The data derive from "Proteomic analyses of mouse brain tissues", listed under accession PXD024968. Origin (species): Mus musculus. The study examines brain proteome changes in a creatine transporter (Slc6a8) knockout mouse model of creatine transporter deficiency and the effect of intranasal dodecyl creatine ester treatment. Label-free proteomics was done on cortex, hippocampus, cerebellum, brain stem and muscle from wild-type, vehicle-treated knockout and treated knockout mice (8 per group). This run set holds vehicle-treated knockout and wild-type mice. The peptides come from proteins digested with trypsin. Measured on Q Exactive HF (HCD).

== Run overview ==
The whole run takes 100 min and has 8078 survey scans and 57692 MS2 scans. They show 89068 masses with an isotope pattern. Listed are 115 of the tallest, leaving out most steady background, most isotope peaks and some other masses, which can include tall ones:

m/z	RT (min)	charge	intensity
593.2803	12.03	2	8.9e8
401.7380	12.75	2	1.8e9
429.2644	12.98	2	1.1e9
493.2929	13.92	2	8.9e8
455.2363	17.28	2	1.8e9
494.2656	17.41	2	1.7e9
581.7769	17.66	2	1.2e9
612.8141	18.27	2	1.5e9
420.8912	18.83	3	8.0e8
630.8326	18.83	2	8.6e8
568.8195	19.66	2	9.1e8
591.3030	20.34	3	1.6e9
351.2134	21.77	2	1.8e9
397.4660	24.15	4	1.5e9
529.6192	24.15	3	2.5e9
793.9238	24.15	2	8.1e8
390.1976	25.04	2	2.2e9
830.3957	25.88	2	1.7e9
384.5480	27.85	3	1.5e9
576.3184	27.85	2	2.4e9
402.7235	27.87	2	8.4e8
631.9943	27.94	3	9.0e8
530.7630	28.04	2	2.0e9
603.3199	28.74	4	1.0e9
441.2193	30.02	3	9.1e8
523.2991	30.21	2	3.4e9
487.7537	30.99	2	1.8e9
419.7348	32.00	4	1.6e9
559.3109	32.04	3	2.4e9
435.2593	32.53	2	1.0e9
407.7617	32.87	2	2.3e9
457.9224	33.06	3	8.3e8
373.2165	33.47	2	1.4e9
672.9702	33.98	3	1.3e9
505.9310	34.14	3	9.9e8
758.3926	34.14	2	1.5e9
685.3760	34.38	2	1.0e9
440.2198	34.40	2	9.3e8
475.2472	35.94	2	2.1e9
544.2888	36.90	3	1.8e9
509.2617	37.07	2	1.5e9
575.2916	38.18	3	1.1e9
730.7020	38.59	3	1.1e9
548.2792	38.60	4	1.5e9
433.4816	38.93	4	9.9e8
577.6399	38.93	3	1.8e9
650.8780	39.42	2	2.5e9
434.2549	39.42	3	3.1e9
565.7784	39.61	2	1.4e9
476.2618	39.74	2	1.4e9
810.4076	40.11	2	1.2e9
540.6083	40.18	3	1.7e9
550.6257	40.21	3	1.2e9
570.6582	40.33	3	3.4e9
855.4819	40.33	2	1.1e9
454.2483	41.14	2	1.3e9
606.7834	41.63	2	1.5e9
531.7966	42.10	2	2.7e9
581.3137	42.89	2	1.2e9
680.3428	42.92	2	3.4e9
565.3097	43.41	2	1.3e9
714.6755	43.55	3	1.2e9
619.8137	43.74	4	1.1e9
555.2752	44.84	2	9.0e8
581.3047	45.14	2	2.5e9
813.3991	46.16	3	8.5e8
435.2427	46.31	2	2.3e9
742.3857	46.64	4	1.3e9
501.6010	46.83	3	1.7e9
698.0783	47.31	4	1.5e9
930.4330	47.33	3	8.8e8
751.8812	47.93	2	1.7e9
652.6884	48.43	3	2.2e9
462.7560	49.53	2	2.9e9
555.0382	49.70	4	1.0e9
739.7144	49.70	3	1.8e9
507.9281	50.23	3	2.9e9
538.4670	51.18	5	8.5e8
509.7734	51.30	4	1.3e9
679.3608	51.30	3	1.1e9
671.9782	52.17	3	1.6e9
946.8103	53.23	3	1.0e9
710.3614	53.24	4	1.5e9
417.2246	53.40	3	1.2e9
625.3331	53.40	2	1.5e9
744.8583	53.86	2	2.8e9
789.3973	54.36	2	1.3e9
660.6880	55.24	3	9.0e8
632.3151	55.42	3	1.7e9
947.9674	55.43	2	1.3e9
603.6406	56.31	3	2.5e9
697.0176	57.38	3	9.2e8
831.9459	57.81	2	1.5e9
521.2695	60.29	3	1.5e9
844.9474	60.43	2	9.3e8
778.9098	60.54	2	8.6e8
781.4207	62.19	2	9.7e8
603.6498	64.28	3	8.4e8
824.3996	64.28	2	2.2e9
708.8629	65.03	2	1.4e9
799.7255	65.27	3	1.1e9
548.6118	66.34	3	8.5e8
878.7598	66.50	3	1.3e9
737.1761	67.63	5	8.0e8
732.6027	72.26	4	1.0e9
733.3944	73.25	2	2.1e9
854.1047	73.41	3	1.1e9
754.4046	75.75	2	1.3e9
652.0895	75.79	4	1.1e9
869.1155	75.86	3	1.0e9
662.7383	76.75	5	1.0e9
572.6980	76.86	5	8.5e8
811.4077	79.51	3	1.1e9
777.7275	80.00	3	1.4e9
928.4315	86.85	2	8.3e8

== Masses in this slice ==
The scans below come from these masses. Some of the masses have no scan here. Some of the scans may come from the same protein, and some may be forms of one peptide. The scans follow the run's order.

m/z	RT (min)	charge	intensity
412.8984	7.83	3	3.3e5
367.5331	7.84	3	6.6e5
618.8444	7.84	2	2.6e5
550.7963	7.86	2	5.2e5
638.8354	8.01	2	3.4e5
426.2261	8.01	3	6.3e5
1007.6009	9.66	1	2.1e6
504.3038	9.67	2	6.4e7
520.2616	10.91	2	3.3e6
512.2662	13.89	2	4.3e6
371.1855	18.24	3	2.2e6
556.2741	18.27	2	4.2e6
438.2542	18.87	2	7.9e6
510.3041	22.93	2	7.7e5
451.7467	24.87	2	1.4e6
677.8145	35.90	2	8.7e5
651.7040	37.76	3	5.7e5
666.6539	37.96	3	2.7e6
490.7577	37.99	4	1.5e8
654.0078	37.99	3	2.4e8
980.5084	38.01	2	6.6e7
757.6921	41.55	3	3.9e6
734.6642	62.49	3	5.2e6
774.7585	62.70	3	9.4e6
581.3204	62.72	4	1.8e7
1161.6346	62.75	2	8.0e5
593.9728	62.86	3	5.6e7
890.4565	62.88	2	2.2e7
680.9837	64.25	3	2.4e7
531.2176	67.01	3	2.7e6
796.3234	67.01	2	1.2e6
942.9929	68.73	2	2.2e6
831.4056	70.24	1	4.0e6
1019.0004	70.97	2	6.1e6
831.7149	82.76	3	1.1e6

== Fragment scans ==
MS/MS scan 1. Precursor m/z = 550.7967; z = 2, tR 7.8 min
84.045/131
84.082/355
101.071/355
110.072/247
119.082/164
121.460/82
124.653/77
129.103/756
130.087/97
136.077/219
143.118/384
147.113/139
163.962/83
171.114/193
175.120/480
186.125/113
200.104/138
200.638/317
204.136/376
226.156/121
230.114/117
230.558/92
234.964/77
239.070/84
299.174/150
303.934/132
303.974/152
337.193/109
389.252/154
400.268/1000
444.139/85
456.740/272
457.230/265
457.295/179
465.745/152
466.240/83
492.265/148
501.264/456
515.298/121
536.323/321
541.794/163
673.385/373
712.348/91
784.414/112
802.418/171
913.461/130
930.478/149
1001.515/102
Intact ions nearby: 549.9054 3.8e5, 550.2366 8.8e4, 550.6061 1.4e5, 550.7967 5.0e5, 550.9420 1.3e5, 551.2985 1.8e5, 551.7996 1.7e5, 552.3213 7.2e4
What each peak is: 147.113 is y1 +K; 204.136 is y2 +G; 389.252 is y4 +GK; 536.323 is y5 +F; 673.385 is y6 +H; 337.193 is y6^2+; 802.418 is y7 +E; 930.478 is y8 +Q; 465.745 is y8^2+; 1001.515 is y9 +A; 501.264 is y9^2+; 171.114 is b2 +VA; 299.174 is b3 +Q; 712.348 is b6 +EHF; 129.103 is y1-H2O; 130.087 is y1-NH3; 186.125 is y2-H2O; 784.414 is y7-H2O; 913.461 is y8-NH3; 456.740 is y8-H2O^2+; 457.230 is y8-NH3^2+; 492.265 is y9-H2O^2+; 143.118 is a2; 541.794 is precursor-H2O^2+; 200.104 is int. AQ; 84.045 is immonium E-H2O; 84.082 is immonium K-NH3; 101.071 is immonium Q; 110.072 is immonium H
Potential peptides:
1) VAQEHFGKGK, very strong, 99%
From: Serotransferrin (Tf, Q921I1)

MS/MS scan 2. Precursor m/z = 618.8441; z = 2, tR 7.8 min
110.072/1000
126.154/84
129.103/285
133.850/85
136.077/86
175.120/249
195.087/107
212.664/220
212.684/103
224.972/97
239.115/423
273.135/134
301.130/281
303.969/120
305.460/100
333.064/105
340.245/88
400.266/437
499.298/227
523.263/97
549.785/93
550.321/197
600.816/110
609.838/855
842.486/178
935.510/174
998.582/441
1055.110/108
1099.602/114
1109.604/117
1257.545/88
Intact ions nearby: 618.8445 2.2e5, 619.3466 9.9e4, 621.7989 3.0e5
What each peak is: 175.120 is y1 +R; 499.298 is y4 +PIN; 842.486 is y7 +QSK; 998.582 is y9 +GV; 550.321 is y10^2+ +T; 239.115 is b2 +HT; 523.263 is b5 +GVQ; 609.838 is precursor-H2O^2+; 110.072 is immonium H
Potential peptides:
1) HTGVQSKPINR, very strong, 99%
From: ATP-binding cassette sub-family C member 9 (Abcc9, P70170)

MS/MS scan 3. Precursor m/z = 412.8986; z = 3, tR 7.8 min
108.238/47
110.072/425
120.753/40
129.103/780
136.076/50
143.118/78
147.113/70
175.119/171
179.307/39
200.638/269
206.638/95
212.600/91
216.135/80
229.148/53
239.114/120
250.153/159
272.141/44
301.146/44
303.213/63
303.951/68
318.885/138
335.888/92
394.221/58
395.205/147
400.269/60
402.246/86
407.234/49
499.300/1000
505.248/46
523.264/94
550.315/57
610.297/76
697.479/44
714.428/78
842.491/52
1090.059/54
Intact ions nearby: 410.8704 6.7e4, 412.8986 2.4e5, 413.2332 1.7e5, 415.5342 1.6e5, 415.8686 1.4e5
The same neutral mass as scan 2, in a different charge state and at about the same time. Shared peaks include scan 2's b2, b5, y1, y4, y7 and y10^2+.
What each peak is: 175.119 is y1 +R; 402.246 is y3 +IN; 499.300 is y4 +P; 250.153 is y4^2+; 714.428 is y6 +SK; 842.491 is y7 +Q; 550.315 is y10^2+ +TGV; 239.114 is b2 +HT; 395.205 is b4 +GV; 523.264 is b5 +Q; 610.297 is b6 +S; 505.248 is b5-H2O; 216.135 is int. SK; 110.072 is immonium H
Potential peptides:
1) HTGVQSKPINR, very strong, 99%
From: ATP-binding cassette sub-family C member 9 (Abcc9, P70170)

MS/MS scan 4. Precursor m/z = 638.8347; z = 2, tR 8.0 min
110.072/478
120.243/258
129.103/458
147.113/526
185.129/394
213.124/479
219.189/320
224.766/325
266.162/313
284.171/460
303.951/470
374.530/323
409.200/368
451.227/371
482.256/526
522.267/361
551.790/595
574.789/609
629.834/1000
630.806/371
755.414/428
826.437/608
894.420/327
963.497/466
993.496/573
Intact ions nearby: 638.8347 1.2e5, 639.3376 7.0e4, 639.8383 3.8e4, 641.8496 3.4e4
What each peak is: 147.113 is y1 +K; 284.171 is y2 +H; 755.414 is y6; 826.437 is y7 +A; 963.497 is y8 +H; 482.256 is y8^2+; 185.129 is b2 +AL; 451.227 is b4 +EH; 522.267 is b5 +A; 894.420 is b8 +KDE; 993.496 is b9 +V; 129.103 is y1-H2O; 266.162 is y2-H2O; 629.834 is precursor-H2O^2+; 110.072 is immonium H
Potential peptides:
1) ALEHAKDEVHK, very strong, 99%
From: Fibronectin type III and SPRY domain-containing protein 2 (Fsd2, Q8BZ52)

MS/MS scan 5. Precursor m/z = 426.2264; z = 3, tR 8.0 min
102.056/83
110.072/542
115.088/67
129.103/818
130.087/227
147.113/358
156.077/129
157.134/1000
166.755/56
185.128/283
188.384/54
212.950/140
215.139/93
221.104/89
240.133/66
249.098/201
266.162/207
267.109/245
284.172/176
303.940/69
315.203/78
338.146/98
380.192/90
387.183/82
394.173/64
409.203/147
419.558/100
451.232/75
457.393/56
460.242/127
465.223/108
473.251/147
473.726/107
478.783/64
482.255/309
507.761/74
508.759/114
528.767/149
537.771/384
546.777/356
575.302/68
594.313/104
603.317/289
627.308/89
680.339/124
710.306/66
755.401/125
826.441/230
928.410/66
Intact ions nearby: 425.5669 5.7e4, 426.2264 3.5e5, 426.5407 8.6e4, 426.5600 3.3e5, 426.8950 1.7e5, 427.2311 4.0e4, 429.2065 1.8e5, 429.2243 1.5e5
The same neutral mass as scan 4, at another charge and at about the same time. Recurring here: scan 4's b2, b4, y1, y2, y6, y7 and y8^2+.
What each peak is: 147.113 is y1 +K; 284.172 is y2 +H; 627.308 is y5 +DEV; 755.401 is y6 +K; 826.441 is y7 +A; 482.255 is y8^2+ +H; 546.777 is y9^2+ +E; 603.317 is y10^2+ +L; 185.128 is b2 +AL; 451.232 is b4 +EH; 129.103 is y1-H2O; 130.087 is y1-NH3; 266.162 is y2-H2O; 473.251 is y8-H2O^2+; 537.771 is y9-H2O^2+; 594.313 is y10-H2O^2+; 157.134 is a2; 249.098 is int. EH-H2O; 267.109 is int. EH; 338.146 is int. EHA; 380.192 is int. LEH; 102.056 is immonium E; 110.072 is immonium H
Potential peptides:
1) ALEHAKDEVHK, very strong, 99%
From: Fibronectin type III and SPRY domain-containing protein 2 (Fsd2, Q8BZ52)

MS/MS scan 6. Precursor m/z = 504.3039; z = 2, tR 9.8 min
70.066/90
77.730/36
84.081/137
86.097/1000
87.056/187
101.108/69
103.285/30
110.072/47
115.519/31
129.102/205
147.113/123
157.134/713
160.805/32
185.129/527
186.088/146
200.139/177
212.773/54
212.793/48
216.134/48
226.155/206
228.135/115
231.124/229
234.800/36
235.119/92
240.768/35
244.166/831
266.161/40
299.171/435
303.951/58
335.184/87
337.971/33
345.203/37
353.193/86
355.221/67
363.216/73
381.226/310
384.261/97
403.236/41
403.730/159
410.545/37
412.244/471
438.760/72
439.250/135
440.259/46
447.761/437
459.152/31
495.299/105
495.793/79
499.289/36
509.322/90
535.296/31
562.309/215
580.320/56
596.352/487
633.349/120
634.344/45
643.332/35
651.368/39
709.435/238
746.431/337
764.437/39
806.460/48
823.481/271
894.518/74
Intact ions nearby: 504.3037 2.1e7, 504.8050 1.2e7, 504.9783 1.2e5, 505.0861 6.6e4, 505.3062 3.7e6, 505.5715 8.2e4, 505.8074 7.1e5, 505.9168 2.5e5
What each peak is: 147.113 is y1 +K; 244.166 is y2 +P; 381.226 is y3 +H; 509.322 is y4 +K; 596.352 is y5 +S; 709.435 is y6 +L; 355.221 is y6^2+; 823.481 is y7 +N; 412.244 is y7^2+; 894.518 is y8 +A; 447.761 is y8^2+; 185.129 is b2 +LA; 299.171 is b3 +N; 499.289 is b5 +LS; 764.437 is b7 +KH; 129.102 is y1-H2O; 226.155 is y2-H2O; 363.216 is y3-H2O; 806.460 is y7-NH3; 403.236 is y7-H2O^2+; 403.730 is y7-NH3^2+; 438.760 is y8-H2O^2+; 439.250 is y8-NH3^2+; 746.431 is b7-H2O; 157.134 is a2; 495.299 is precursor-H2O^2+; 495.793 is precursor-NH3^2+; 186.088 is int. AN; 200.139 is int. NL-CO; 216.134 is int. SK; 228.135 is int. NL; 235.119 is int. HP; 266.161 is int. KH; 335.184 is int. SKH-H2O; 353.193 is int. SKH; 70.066 is immonium P; 84.081 is immonium K-NH3; 86.097 is immonium L/I; 87.056 is immonium N; 101.108 is immonium K; 110.072 is immonium H
Potential peptides:
1) LANLSKHPK, very strong, 99%
From: Creatine kinase M-type (Ckm, P07310)

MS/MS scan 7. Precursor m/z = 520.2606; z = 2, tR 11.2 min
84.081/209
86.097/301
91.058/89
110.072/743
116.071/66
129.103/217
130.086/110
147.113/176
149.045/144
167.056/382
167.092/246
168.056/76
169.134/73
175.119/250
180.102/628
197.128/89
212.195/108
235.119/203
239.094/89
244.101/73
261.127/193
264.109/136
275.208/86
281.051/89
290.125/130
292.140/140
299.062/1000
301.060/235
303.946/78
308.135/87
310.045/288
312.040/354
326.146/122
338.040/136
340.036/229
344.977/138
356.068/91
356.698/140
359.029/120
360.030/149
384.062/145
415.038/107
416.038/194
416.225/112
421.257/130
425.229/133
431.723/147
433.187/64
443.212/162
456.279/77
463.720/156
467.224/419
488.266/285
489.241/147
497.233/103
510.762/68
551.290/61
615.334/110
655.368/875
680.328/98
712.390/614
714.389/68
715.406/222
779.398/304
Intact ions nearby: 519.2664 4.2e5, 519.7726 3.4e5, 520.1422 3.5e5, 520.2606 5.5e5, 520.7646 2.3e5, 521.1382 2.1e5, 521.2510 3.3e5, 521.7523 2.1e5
What each peak is: 147.113 is y1 +K; 275.208 is y2 +K; 551.290 is y4 +M[Oxidation]E; 680.328 is y5 +E; 779.398 is y6 +V; 463.720 is y7^2+ +M[Oxidation]; 261.127 is b2 +LM[Oxidation]; 489.241 is b4 +VE; 129.103 is y1-H2O; 130.086 is y1-NH3; 431.723 is y7-CH4SO^2+; 197.128 is b2-CH4SO; 488.266 is precursor-CH4SO^2+; 84.081 is immonium K-NH3; 86.097 is immonium L/I
Potential peptides:
1) LM[Oxidation]VEM[Oxidation]EKK, strong, 90%
From: Creatine kinase M-type (Ckm, P07310)

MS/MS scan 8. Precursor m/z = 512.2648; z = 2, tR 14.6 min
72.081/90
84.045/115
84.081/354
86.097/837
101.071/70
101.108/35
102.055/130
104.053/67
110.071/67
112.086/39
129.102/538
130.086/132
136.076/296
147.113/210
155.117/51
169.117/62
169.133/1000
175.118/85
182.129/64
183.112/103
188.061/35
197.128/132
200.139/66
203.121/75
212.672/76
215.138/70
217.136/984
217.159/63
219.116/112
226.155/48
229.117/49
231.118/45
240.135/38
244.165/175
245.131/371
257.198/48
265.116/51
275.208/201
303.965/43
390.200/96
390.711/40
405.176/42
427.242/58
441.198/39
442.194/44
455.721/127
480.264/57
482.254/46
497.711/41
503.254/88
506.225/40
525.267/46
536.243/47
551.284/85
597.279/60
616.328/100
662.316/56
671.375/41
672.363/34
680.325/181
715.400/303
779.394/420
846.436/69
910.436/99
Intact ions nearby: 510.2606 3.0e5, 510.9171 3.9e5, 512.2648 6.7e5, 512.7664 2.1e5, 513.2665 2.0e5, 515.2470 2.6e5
Against scan 7, the neutral mass is about 15.99 Da lighter. Recurring here: that scan's y1, y2, y4, y5 and y6. Moved by the same mass, divided by the ion's charge: that scan's b2 to 245.131, y7^2+ to 455.721.
What each peak is: 147.113 is y1 +K; 275.208 is y2 +K; 551.284 is y4 +M[Oxidation]E; 680.325 is y5 +E; 779.394 is y6 +V; 390.200 is y6^2+; 910.436 is y7 +M; 455.721 is y7^2+; 245.131 is b2 +LM; 129.102 is y1-H2O; 130.086 is y1-NH3; 257.198 is y2-H2O; 616.328 is y5-CH4SO; 662.316 is y5-H2O; 715.400 is y6-CH4SO; 846.436 is y7-CH4SO; 217.136 is a2; 480.264 is precursor-CH4SO^2+; 503.254 is precursor-H2O^2+; 229.117 is int. VE; 405.176 is int. M[Oxidation]EK; 72.081 is immonium V; 84.045 is immonium E-H2O; 84.081 is immonium K-NH3; 86.097 is immonium L/I; 101.108 is immonium K; 102.055 is immonium E; 104.053 is immonium M
Potential peptides:
1) LMVEM[Oxidation]EKK, very strong, 99%
From: Creatine kinase M-type (Ckm, P07310)

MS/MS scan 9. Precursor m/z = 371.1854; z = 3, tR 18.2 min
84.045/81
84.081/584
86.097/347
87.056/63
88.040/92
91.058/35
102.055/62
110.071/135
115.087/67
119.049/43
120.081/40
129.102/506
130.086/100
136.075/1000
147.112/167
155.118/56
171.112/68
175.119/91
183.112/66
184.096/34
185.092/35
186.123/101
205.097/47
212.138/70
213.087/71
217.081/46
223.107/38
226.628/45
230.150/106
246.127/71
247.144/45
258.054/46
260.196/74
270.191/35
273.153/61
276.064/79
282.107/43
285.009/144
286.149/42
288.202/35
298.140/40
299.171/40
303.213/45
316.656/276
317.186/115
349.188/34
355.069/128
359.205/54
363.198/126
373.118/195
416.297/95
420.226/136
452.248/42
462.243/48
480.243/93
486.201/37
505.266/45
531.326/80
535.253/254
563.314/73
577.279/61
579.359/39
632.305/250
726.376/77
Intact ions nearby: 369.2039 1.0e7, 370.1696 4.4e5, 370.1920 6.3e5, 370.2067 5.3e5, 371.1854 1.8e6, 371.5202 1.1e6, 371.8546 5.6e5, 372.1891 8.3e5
What each peak is: 147.112 is y1 +K; 260.196 is y2 +I; 420.226 is y3 +C[Carbamidomethyl]; 535.253 is y4 +D; 632.305 is y5 +P; 316.656 is y5^2+; 230.150 is b2 +KT; 480.243 is b4 +SY; 129.102 is y1-H2O; 130.086 is y1-NH3; 212.138 is b2-H2O; 299.171 is b3-H2O; 452.248 is a4; 185.092 is int. PD-CO; 213.087 is int. PD; 276.064 is int. DC[Carbamidomethyl]; 373.118 is int. PDC[Carbamidomethyl]; 486.201 is int. PDC[Carbamidomethyl]I; 84.081 is immonium K-NH3; 86.097 is immonium L/I; 88.040 is immonium D; 136.075 is immonium Y
Potential peptides:
1) KTSYPDC[Carbamidomethyl]IK, very strong, 99%
From: Serotransferrin (Tf, Q921I1)

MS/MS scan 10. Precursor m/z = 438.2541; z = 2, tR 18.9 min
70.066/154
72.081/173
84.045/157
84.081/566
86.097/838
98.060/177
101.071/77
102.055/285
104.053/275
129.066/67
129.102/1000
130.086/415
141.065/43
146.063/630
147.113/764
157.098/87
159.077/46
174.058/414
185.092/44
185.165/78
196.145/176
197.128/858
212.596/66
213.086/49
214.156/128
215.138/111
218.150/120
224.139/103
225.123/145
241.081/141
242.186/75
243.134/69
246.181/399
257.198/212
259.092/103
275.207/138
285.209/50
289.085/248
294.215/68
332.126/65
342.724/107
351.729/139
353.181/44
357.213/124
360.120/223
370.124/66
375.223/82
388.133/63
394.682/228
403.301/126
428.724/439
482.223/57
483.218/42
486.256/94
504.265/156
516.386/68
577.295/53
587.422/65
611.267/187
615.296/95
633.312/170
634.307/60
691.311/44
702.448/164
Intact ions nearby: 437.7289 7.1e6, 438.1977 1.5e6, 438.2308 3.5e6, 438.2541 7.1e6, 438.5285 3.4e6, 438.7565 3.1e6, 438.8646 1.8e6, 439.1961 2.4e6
What each peak is: 147.113 is y1 +K; 275.207 is y2 +K; 403.301 is y3 +K; 516.386 is y4 +I; 587.422 is y5 +A; 294.215 is y5^2+; 702.448 is y6 +D; 351.729 is y6^2+; 174.058 is b1 +[Acetyl]-M; 289.085 is b2 +D; 360.120 is b3 +A; 129.102 is y1-H2O; 130.086 is y1-NH3; 257.198 is y2-H2O; 342.724 is y6-H2O^2+; 146.063 is a1; 332.126 is a3; 84.081 is immonium K-NH3; 86.097 is immonium L/I; 104.053 is immonium M
Potential peptides:
1) [Acetyl]-MDAIKKK, very strong, 99%
From: Tropomyosin alpha-1 chain (Tpm1, P58771) (or a close relative)

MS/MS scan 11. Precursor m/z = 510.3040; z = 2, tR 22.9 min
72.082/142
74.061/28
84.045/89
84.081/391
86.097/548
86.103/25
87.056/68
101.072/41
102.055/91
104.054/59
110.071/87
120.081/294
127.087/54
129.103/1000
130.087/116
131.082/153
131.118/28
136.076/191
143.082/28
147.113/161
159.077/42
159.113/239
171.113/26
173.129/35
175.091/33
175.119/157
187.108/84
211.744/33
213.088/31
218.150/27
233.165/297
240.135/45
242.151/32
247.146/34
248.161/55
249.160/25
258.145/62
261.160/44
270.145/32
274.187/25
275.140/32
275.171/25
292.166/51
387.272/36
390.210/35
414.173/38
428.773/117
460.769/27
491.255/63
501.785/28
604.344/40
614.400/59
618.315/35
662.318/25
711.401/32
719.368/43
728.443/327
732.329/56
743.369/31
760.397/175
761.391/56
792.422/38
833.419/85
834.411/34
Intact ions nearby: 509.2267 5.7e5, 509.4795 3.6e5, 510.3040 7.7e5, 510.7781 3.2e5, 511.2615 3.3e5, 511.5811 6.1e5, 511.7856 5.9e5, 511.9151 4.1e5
What each peak is: 175.119 is y1 +R; 274.187 is y2 +V; 387.272 is y3 +L; 614.400 is y5 +NI; 728.443 is y6 +N; 428.773 is y7^2+ +K; 292.166 is b2 +YK; 275.140 is b2-NH3; 72.082 is immonium V; 84.081 is immonium K-NH3; 86.097 is immonium L/I; 87.056 is immonium N; 136.076 is immonium Y
Potential peptides:
1) YKNNILVR, very strong, 99%
From: Junctophilin-1 (Jph1, Q9ET80)
Likely also present: SVNDLTSQR, charge 2, m/z 510.26; its peaks: 187.108 is b2; 390.210 is y3; 491.255 is y4; 604.344 is y5; 719.368 is y6

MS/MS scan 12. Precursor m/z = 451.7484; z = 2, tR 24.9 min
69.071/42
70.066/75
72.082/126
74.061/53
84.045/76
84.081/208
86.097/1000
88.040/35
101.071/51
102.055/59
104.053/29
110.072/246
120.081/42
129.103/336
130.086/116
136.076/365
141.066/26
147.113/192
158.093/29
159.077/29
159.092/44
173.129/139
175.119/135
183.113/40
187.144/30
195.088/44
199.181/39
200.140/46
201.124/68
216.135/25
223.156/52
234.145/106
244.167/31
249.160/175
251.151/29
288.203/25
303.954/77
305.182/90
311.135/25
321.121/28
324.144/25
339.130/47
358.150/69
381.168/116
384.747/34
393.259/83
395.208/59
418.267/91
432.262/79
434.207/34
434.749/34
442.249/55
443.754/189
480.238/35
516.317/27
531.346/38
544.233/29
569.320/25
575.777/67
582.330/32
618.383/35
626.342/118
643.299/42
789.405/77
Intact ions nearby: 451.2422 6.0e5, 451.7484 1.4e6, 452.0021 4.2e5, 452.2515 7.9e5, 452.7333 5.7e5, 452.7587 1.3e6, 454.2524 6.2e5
What each peak is: 147.113 is y1 +K; 432.262 is y3 +WV; 569.320 is y4 +H; 626.342 is y5 +G; 789.405 is y6 +Y; 395.208 is y6^2+; 129.103 is y1-H2O; 130.086 is y1-NH3; 249.160 is a2; 195.088 is int. GH; 324.144 is int. HW; 358.150 is int. YGH; 381.168 is int. GHW; 480.238 is int. GHWV; 544.233 is int. YGHW; 72.082 is immonium V; 84.081 is immonium K-NH3; 86.097 is immonium L/I; 110.072 is immonium H; 136.076 is immonium Y; 159.092 is immonium W
Potential peptides:
1) IYGHWVK, very strong, 98%
From: Phosphorylase b kinase gamma catalytic chain, skeletal muscle/heart isoform (Phkg1, P07934) (or a close relative)

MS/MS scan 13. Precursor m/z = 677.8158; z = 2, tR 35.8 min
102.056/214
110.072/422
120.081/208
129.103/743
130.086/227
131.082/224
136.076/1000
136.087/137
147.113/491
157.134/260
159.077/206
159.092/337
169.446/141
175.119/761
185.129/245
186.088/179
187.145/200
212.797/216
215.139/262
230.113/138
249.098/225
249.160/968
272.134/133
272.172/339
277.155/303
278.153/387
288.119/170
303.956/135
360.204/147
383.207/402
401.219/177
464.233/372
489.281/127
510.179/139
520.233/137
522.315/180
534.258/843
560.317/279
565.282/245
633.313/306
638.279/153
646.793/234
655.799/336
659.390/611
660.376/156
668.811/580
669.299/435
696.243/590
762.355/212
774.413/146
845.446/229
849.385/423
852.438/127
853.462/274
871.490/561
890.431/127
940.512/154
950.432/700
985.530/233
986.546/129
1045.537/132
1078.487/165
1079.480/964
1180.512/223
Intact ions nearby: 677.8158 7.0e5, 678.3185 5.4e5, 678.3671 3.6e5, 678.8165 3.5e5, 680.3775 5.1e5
What each peak is: 175.119 is y1 +R; 489.281 is y4 +SLN; 560.317 is y5 +A; 659.390 is y6 +V; 774.413 is y7 +D; 845.446 is y8 +A; 1045.537 is y10 +AE; 510.179 is b5; 696.243 is b7 +AD; 1180.512 is b12; 272.134 is y2-NH3; 668.811 is precursor-H2O^2+; 669.299 is precursor-NH3^2+; 102.056 is immonium E
Potential peptides:
1) ATDAEADVASLNR with a sodium ion in place of a proton (+21.982 Da); the site is not settled, strong, 90%
From: Tropomyosin alpha-1 chain (Tpm1, P58771) (or a close relative)

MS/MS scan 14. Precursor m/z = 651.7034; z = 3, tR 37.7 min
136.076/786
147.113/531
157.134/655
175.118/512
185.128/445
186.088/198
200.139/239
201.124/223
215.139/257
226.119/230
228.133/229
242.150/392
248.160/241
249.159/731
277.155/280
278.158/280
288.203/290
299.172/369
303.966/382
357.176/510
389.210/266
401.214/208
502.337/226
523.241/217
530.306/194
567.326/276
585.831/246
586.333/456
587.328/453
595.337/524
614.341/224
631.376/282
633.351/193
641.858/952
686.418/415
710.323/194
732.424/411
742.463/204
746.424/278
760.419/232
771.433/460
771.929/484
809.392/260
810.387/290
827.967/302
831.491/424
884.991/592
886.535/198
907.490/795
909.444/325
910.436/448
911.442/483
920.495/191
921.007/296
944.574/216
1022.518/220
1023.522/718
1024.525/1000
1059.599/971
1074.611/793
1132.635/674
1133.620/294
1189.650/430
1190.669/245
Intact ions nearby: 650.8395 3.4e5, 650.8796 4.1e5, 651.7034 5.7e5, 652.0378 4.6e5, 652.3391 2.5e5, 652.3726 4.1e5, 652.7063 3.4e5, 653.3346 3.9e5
What each peak is: 175.118 is y1 +R; 502.337 is y4 +ILT; 631.376 is y5 +E; 760.419 is y6 +E; 907.490 is y7 +F; 1189.650 is y9 +PK[Carbamidomethyl]; 595.337 is y9^2+; 771.433 is y12^2+ +SKH; 827.967 is y13^2+ +L; 884.991 is y14^2+ +N; 920.495 is y15^2+ +A; 185.128 is b2 +LA; 299.172 is b3 +N; 614.341 is y5-NH3; 586.333 is y9-H2O^2+; 746.424 is b7-H2O; 157.134 is a2; 771.929 is y12^2+ isotope
Potential peptides:
1) LANLSKHPK[Carbamidomethyl]FEEILTR, weak, 45%
2) LANLSKH[Carbamidomethyl]PKFEEILTR, very weak, 20%
3) LANLSK[Carbamidomethyl]HPKFEEILTR, very weak, 10%
Too few site-determining ions to place the modification firmly.
From: Creatine kinase M-type (Ckm, P07310), if the peptide is right

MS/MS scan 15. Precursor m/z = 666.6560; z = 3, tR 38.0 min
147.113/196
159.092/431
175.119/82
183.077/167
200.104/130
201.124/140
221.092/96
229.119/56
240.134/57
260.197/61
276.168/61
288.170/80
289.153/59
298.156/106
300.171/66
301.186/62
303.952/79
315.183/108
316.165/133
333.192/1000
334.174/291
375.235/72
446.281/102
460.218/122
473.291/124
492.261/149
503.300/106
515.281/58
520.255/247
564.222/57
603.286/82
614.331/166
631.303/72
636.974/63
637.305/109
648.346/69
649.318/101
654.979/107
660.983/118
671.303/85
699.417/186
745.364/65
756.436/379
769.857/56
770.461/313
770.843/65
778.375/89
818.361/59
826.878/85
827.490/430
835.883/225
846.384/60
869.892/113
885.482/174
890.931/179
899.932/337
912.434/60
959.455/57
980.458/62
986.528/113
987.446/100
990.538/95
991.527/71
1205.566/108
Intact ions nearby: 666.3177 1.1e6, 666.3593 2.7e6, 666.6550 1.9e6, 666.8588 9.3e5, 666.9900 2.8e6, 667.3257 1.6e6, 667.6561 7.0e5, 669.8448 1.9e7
What each peak is: 147.113 is y1 +K; 260.197 is y2 +L; 778.375 is y12^2+; 835.883 is y13^2+ +D; 899.932 is y14^2+ +K; 200.104 is b2 +AQ; 564.222 is b9^2+; 869.892 is b14^2+; 769.857 is y12-NH3^2+; 826.878 is y13-H2O^2+; 890.931 is y14-H2O^2+; 183.077 is b2-NH3; 660.983 is precursor-NH3^3+
Potential peptides:
1) AQKDEEKMEIQEIQLK with a calcium ion in place of two protons (+37.947 Da) (unlocalised), weak, 40%
From: Tropomyosin alpha-1 chain (Tpm1, P58771), if the peptide is right

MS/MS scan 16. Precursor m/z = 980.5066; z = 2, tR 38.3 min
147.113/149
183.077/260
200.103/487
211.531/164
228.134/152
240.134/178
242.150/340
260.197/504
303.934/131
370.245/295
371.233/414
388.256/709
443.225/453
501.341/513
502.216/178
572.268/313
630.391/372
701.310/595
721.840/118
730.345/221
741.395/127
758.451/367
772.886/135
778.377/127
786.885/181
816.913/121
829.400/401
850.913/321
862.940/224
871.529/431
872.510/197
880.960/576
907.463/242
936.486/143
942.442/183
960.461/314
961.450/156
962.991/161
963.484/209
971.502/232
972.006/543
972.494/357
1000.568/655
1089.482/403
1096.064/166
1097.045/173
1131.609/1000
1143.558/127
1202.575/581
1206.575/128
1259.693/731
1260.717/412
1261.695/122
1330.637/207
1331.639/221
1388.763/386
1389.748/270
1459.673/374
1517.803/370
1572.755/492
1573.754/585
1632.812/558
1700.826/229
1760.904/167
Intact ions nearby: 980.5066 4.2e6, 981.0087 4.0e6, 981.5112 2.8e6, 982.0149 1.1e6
What each peak is: 147.113 is y1 +K; 260.197 is y2 +L; 388.256 is y3 +Q; 501.341 is y4 +I; 630.391 is y5 +E; 758.451 is y6 +Q; 871.529 is y7 +I; 1000.568 is y8 +E; 1131.609 is y9 +M; 1259.693 is y10 +K; 1388.763 is y11 +E; 1517.803 is y12 +E; 1632.812 is y13 +D; 816.913 is y13^2+; 1760.904 is y14 +K; 880.960 is y14^2+; 200.103 is b2 +AQ; 443.225 is b4 +KD; 572.268 is b5 +E; 701.310 is b6 +E; 829.400 is b7 +K; 960.461 is b8 +M; 1089.482 is b9 +E; 1202.575 is b10 +I; 1330.637 is b11 +Q; 1459.673 is b12 +E; 730.345 is b12^2+; 1572.755 is b13 +I; 786.885 is b13^2+; 1700.826 is b14 +Q; 850.913 is b14^2+; 907.463 is b15^2+ +L; 370.245 is y3-H2O; 371.233 is y3-NH3; 936.486 is y15-NH3^2+; 183.077 is b2-NH3; 942.442 is b8-H2O; 721.840 is b12-NH3^2+; 778.377 is b13-NH3^2+; 971.502 is precursor-H2O^2+; 972.006 is precursor-NH3^2+; 242.150 is int. IQ; 502.216 is int. KDEE; 1331.639 is b11 isotope; 1573.754 is b13 isotope
Potential peptides:
1) AQKDEEKMEIQEIQLK, very strong, 99%
From: Tropomyosin alpha-1 chain (Tpm1, P58771)

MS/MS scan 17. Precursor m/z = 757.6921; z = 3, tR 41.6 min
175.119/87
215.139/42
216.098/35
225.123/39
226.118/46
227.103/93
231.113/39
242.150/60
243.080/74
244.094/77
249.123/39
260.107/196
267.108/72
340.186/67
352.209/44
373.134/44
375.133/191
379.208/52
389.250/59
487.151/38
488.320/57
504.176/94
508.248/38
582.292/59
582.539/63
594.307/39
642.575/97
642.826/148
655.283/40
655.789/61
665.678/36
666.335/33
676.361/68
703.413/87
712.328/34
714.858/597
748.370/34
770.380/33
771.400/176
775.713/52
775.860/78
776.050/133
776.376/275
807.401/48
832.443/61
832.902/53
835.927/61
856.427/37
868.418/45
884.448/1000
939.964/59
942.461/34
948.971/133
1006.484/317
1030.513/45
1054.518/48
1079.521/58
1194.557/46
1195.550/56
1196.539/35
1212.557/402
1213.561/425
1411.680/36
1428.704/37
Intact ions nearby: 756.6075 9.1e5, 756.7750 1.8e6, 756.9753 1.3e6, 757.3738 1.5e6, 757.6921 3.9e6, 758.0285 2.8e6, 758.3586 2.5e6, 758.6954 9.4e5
What each peak is: 175.119 is y1 +R; 594.307 is y10^2+; 666.335 is y12^2+ +GS; 1428.704 is y13 +P; 714.858 is y13^2+; 771.400 is y14^2+ +L; 835.927 is y15^2+ +E; 884.448 is y16^2+ +P; 948.971 is y17^2+ +E; 1006.484 is y18^2+ +D; 260.107 is b2 +MQ; 375.133 is b3 +D; 504.176 is b4 +E; 1411.680 is y13-NH3; 939.964 is y17-H2O^2+; 243.080 is b2-NH3; 487.151 is b4-NH3; 216.098 is int. QD-CO; 227.103 is int. EP; 244.094 is int. QD; 340.186 is int. PEL; 373.134 is int. QDE
Potential peptides:
1) MQDEPELPGSPEATETRVER, strong, 90%
From: Junctional sarcoplasmic reticulum protein 1 (Jsrp1, Q3MI48)

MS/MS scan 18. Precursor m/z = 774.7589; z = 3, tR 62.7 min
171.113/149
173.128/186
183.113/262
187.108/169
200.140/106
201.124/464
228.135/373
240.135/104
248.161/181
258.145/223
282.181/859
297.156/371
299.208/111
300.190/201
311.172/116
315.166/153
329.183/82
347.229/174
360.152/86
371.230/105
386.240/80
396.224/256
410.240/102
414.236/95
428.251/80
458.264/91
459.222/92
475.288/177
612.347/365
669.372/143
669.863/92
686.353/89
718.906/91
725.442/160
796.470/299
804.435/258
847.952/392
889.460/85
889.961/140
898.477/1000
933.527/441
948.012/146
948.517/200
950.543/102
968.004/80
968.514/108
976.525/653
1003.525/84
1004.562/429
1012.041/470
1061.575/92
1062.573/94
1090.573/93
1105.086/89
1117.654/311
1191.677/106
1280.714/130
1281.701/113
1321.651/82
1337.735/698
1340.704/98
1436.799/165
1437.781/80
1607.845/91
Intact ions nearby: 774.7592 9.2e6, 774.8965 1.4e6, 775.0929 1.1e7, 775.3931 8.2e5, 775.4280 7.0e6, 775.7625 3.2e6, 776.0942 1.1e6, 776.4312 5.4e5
What each peak is: 248.161 is y2 +TK; 347.229 is y3 +V; 475.288 is y4 +Q; 612.347 is y5 +H; 796.470 is y7 +AI; 933.527 is y8 +H; 1004.562 is y9 +A; 1117.654 is y10 +L; 1280.714 is y11 +Y; 1337.735 is y12 +G; 669.372 is y12^2+; 1436.799 is y13 +V; 718.906 is y13^2+; 804.435 is y15^2+ +GN; 847.952 is y16^2+ +S; 898.477 is y17^2+ +T; 948.012 is y18^2+ +V; 976.525 is y19^2+ +G; 1012.041 is y20^2+ +A; 1061.575 is y21^2+ +V; 1105.086 is y22^2+ +S; 201.124 is b2 +IS; 300.190 is b3 +V; 371.230 is b4 +A; 428.251 is b5 +G; 458.264 is y4-NH3; 889.961 is y17-NH3^2+; 968.004 is y19-NH3^2+; 1003.525 is y20-NH3^2+; 183.113 is b2-H2O; 282.181 is b3-H2O; 410.240 is b5-H2O; 968.514 is b11-NH3; 173.128 is a2; 171.113 is int. VA; 187.108 is int. SV; 200.140 is int. QV-CO; 228.135 is int. QV; 240.135 is int. SVA-H2O; 258.145 is int. SVA; 311.172 is int. QVT-H2O; 315.166 is int. SVAG; 329.183 is int. QVT; 360.152 is int. TSGN; 948.517 is y18^2+ isotope
Potential peptides:
1) ISVAGVTSGNVGYLAHAIHQVTK, very strong, 99%
From: Aspartate aminotransferase, mitochondrial (Got2, P05202)

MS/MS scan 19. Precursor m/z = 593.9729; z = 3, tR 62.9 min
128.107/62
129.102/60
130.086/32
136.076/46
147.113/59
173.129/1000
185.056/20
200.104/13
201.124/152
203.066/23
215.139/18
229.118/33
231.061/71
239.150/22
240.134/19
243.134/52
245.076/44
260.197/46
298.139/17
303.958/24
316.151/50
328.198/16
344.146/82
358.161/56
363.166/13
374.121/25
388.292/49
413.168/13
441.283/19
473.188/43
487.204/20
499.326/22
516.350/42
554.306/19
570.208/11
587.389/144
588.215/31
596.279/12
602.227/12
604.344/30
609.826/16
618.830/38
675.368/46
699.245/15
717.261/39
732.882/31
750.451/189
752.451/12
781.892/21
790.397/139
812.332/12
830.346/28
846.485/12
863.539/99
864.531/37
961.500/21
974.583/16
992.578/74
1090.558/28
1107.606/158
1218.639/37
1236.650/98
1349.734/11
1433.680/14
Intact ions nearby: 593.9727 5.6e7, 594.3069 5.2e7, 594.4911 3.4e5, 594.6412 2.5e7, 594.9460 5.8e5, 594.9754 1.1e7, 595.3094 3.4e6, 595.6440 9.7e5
What each peak is: 147.113 is y1 +K; 260.197 is y2 +L; 388.292 is y3 +K; 516.350 is y4 +Q; 587.389 is y5 +A; 750.451 is y6 +Y; 863.539 is y7 +L; 992.578 is y8 +E; 1107.606 is y9 +D; 554.306 is y9^2+; 1236.650 is y10 +E; 618.830 is y10^2+; 1349.734 is y11 +L; 675.368 is y11^2+; 732.882 is y12^2+ +D; 790.397 is y13^2+ +D; 201.124 is b2 +SI; 316.151 is b3 +D; 129.102 is y1-H2O; 130.086 is y1-NH3; 499.326 is y4-NH3; 1218.639 is y10-H2O; 609.826 is y10-H2O^2+; 298.139 is b3-H2O; 413.168 is b4-H2O; 173.129 is a2; 200.104 is int. AQ; 203.066 is int. DD-CO; 215.139 is int. LE-CO; 229.118 is int. ID; 231.061 is int. DD; 243.134 is int. LE; 245.076 is int. ED; 328.198 is int. AQK; 344.146 is int. IDD; 358.161 is int. DLE; 363.166 is int. YAQ; 374.121 is int. EDE; 441.283 is int. AQKL; 473.188 is int. DDLE; 487.204 is int. LEDE; 136.076 is immonium Y
Potential peptides:
1) SIDDLEDELYAQKLK, very strong, 99%
From: Tropomyosin alpha-1 chain (Tpm1, P58771)

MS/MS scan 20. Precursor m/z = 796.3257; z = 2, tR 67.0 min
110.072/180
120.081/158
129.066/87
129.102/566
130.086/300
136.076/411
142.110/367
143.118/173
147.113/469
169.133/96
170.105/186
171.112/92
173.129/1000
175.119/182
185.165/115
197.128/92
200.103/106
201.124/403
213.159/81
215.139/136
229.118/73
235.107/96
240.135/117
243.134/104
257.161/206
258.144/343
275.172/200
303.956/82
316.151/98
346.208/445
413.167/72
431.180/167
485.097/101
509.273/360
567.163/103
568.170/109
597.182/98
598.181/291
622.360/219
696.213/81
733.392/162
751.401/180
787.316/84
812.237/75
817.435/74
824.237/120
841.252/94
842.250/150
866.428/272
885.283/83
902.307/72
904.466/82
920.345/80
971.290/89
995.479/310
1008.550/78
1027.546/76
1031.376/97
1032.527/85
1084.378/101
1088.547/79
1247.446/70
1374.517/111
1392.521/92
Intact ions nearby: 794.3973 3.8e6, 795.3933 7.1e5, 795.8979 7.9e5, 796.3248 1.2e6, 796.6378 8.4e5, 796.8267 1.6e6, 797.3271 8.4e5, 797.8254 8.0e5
Compared with scan 19, this peptide measures about 188.26 Da lighter. The peaks in common include that scan's b2, b3 and y1.
What each peak is: 147.113 is y1 +K; 275.172 is y2 +Q; 346.208 is y3 +A; 509.273 is y4 +Y; 622.360 is y5 +L; 751.401 is y6 +E; 866.428 is y7 +D; 995.479 is y8 +E; 201.124 is b2 +SI; 316.151 is b3 +D; 597.182 is b5 +D[Cation:Fe]L; 841.252 is b7 +ED; 129.102 is y1-H2O; 130.086 is y1-NH3; 257.161 is y2-H2O; 258.144 is y2-NH3; 733.392 is y6-H2O; 173.129 is a2; 787.316 is precursor-H2O^2+; 200.103 is int. AQ; 215.139 is int. LE-CO; 229.118 is int. ID; 235.107 is int. YA; 243.134 is int. LE; 136.076 is immonium Y
Potential peptides:
1) SIDDLEDELYAQK, carrying an iron(III) ion in place of three protons (+52.911 Da) at an undetermined site, strong, 90%
From: Tropomyosin alpha-1 chain (Tpm1, P58771)

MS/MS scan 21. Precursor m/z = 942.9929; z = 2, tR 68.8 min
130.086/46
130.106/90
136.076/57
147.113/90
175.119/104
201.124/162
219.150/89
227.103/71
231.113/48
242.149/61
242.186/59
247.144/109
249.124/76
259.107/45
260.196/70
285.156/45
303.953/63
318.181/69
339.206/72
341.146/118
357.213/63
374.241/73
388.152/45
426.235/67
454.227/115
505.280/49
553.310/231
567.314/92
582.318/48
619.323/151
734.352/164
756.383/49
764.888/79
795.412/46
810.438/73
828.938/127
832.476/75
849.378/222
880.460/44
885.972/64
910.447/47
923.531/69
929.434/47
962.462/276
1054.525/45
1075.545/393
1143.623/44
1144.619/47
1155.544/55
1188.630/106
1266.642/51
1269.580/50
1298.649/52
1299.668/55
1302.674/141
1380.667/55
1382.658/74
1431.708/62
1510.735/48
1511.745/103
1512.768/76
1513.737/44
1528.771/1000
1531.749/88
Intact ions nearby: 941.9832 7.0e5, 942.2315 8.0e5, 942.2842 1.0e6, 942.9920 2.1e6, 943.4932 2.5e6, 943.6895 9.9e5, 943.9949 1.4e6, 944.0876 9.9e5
What each peak is: 147.113 is y1 +K; 260.196 is y2 +I; 374.241 is y3 +N; 505.280 is y4 +M; 619.323 is y5 +N; 734.352 is y6 +D; 849.378 is y7 +D; 962.462 is y8 +L; 1075.545 is y9 +L; 1188.630 is y10 +I; 1302.674 is y11 +N; 1431.708 is y12 +E; 1528.771 is y13 +P; 764.888 is y13^2+; 828.938 is y14^2+ +K; 357.213 is b3 +DLK; 810.438 is b7; 1511.745 is b13; 130.086 is y1-NH3; 242.186 is y2-H2O; 339.206 is b3-H2O; 567.314 is b10-H2O^2+; 201.124 is a2; 227.103 is int. PE; 341.146 is int. PEN; 454.227 is int. PENI
Potential peptides:
1) DLKPENILLDDNMNIK, very strong, 99%
From: Phosphorylase b kinase gamma catalytic chain, skeletal muscle/heart isoform (Phkg1, P07934)

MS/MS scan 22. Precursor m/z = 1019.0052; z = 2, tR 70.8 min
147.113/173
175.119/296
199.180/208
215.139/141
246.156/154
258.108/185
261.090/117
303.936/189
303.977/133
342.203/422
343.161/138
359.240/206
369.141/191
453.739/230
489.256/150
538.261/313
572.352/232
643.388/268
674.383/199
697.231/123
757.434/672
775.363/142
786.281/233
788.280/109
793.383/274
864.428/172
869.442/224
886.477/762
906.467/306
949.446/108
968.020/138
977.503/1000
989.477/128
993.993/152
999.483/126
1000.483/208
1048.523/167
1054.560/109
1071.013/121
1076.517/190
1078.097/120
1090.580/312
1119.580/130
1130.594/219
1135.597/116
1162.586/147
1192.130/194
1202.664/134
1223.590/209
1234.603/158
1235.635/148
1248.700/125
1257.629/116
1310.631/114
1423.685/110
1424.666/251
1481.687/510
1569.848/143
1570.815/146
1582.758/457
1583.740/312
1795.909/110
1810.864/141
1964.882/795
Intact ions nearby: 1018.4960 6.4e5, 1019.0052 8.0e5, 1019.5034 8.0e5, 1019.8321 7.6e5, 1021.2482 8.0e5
What each peak is: 175.119 is y1 +R; 989.477 is y8; 1076.517 is y9 +S; 1223.590 is y10 +F; 1310.631 is y11 +S; 1424.666 is y13 +GG; 1481.687 is y14 +G; 1582.758 is y15 +T; 1810.864 is y17 +DI; 342.203 is b3 +IID; 1048.523 is b11; 199.180 is a2
Potential peptides:
1) IIDITGGGSFSSEEVQELR, strong, 90%
From: Phosphorylase b kinase gamma catalytic chain, skeletal muscle/heart isoform (Phkg1, P07934)

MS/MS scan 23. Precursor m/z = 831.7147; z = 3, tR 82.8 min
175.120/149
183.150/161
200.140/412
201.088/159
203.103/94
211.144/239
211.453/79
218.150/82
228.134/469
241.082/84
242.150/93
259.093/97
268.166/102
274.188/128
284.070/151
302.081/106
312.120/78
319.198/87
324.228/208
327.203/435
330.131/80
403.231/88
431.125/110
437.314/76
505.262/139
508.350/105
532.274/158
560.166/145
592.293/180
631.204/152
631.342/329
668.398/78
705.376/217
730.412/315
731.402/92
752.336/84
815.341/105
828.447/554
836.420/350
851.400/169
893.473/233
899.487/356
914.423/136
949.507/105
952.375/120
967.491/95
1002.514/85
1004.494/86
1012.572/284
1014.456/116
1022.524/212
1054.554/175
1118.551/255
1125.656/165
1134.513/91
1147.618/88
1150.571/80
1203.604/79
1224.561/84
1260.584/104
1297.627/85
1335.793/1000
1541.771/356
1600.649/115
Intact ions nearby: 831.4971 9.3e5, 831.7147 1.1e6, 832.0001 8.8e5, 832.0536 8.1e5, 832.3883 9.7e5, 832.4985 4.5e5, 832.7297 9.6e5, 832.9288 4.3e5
What each peak is: 175.120 is y1 +R; 274.188 is y2 +V; 403.231 is y3 +E; 532.274 is y4 +E; 631.342 is y5 +V; 730.412 is y6 +V; 893.473 is y7 +Y; 1022.524 is y8 +E; 1150.571 is y9 +Q; 1297.627 is y10 +F; 1541.771 is y12 +PF; 967.491 is y16^2+; 302.081 is b3 +C[Pyro-carbamidomethyl]SA; 431.125 is b4 +E; 560.166 is b5 +E; 631.204 is b6 +A; 952.375 is b9 +LAH; 1004.494 is y8-H2O; 284.070 is b3-H2O; 312.120 is int. AEE-H2O; 330.131 is int. AEE
Potential peptides:
1) C[Pyro-carbamidomethyl]SAEEALAHPFFQEYVVEEVR, moderate, 70%
From: Phosphorylase b kinase gamma catalytic chain, skeletal muscle/heart isoform (Phkg1, P07934), if the peptide is right

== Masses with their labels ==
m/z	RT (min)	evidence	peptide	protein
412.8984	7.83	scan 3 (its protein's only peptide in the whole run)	HTGVQSKPINR	Abcc9 (rests on one peptide)
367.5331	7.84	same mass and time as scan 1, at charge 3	VAQEHFGKGK	Tf
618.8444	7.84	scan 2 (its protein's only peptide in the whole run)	HTGVQSKPINR	Abcc9 (rests on one peptide)
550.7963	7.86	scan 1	VAQEHFGKGK	Tf
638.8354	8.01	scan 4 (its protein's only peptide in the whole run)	ALEHAKDEVHK	Fsd2 (rests on one peptide)
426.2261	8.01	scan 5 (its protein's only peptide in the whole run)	ALEHAKDEVHK	Fsd2 (rests on one peptide)
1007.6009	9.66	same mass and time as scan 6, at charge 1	LANLSKHPK	Ckm
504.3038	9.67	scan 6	LANLSKHPK	Ckm
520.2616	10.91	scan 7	LM[Oxidation]VEM[Oxidation]EKK	Ckm
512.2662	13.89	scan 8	LMVEM[Oxidation]EKK	Ckm
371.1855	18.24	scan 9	KTSYPDC[Carbamidomethyl]IK	Tf
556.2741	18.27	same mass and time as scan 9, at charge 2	KTSYPDC[Carbamidomethyl]IK	Tf
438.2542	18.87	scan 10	[Acetyl]-MDAIKKK	Tpm1 (or a close relative)
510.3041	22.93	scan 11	YKNNILVR	Jph1
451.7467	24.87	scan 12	IYGHWVK	Phkg1 (or a close relative)
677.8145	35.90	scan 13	ATDAEADVASLNR with a sodium ion in place of a proton (+21.982 Da) (unlocalised)	Tpm1 (or a close relative)
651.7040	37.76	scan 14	LANLSKHPK[Carbamidomethyl]FEEILTR (only a guess)	Ckm, if the peptide is right
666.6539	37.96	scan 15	AQKDEEKMEIQEIQLK and a calcium ion in place of two protons (+37.947 Da), position not fixed by the fragments (only a guess)	Tpm1, if the peptide is right
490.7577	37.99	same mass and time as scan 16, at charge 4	AQKDEEKMEIQEIQLK	Tpm1
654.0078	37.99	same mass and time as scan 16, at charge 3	AQKDEEKMEIQEIQLK	Tpm1
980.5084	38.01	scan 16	AQKDEEKMEIQEIQLK	Tpm1
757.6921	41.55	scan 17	MQDEPELPGSPEATETRVER	Jsrp1
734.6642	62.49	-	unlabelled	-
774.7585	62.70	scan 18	ISVAGVTSGNVGYLAHAIHQVTK	Got2
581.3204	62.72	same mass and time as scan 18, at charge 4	ISVAGVTSGNVGYLAHAIHQVTK	Got2
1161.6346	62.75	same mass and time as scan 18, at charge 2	ISVAGVTSGNVGYLAHAIHQVTK	Got2
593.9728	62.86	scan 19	SIDDLEDELYAQKLK	Tpm1
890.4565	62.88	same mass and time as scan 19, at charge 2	SIDDLEDELYAQKLK	Tpm1
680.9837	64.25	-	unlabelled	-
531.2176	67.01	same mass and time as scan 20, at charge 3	SIDDLEDELYAQK plus an iron(III) ion in place of three protons (+52.911 Da), site not determined	Tpm1
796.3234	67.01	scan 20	SIDDLEDELYAQK, carrying an iron(III) ion in place of three protons (+52.911 Da) at an undetermined site	Tpm1
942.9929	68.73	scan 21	DLKPENILLDDNMNIK	Phkg1
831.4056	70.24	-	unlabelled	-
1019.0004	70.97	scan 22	IIDITGGGSFSSEEVQELR	Phkg1
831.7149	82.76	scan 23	C[Pyro-carbamidomethyl]SAEEALAHPFFQEYVVEEVR (uncertain)	Phkg1, if the peptide is right

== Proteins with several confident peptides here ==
- Scans 1 and 9: 2 peptides of Serotransferrin (Tf, Q921I1). These scans cover residues 61-69 and 288-297 of its 697 residues.
- Scans 6, 7 and 8: 2 peptides of Creatine kinase M-type (Ckm, P07310). These scans cover residues 299-307 and 359-366 of its 381 residues. Scan 14 may belong here too.
- Scans 10, 13, 16, 19 and 20: 5 peptides of Tropomyosin alpha-1 chain (Tpm1, P58771). These scans cover residues 1-7, 78-90, 134-149 and 252-266 of its 284 residues. 2 of the peptides could also come from a close relative. Scan 15 may belong here too.
- Scans 12, 21 and 22: 3 peptides of Phosphorylase b kinase gamma catalytic chain, skeletal muscle/heart isoform (Phkg1, P07934). These scans cover residues 50-68, 150-165 and 354-360 of its 388 residues. 1 of the peptides could also come from a close relative. Scan 23 may belong here too.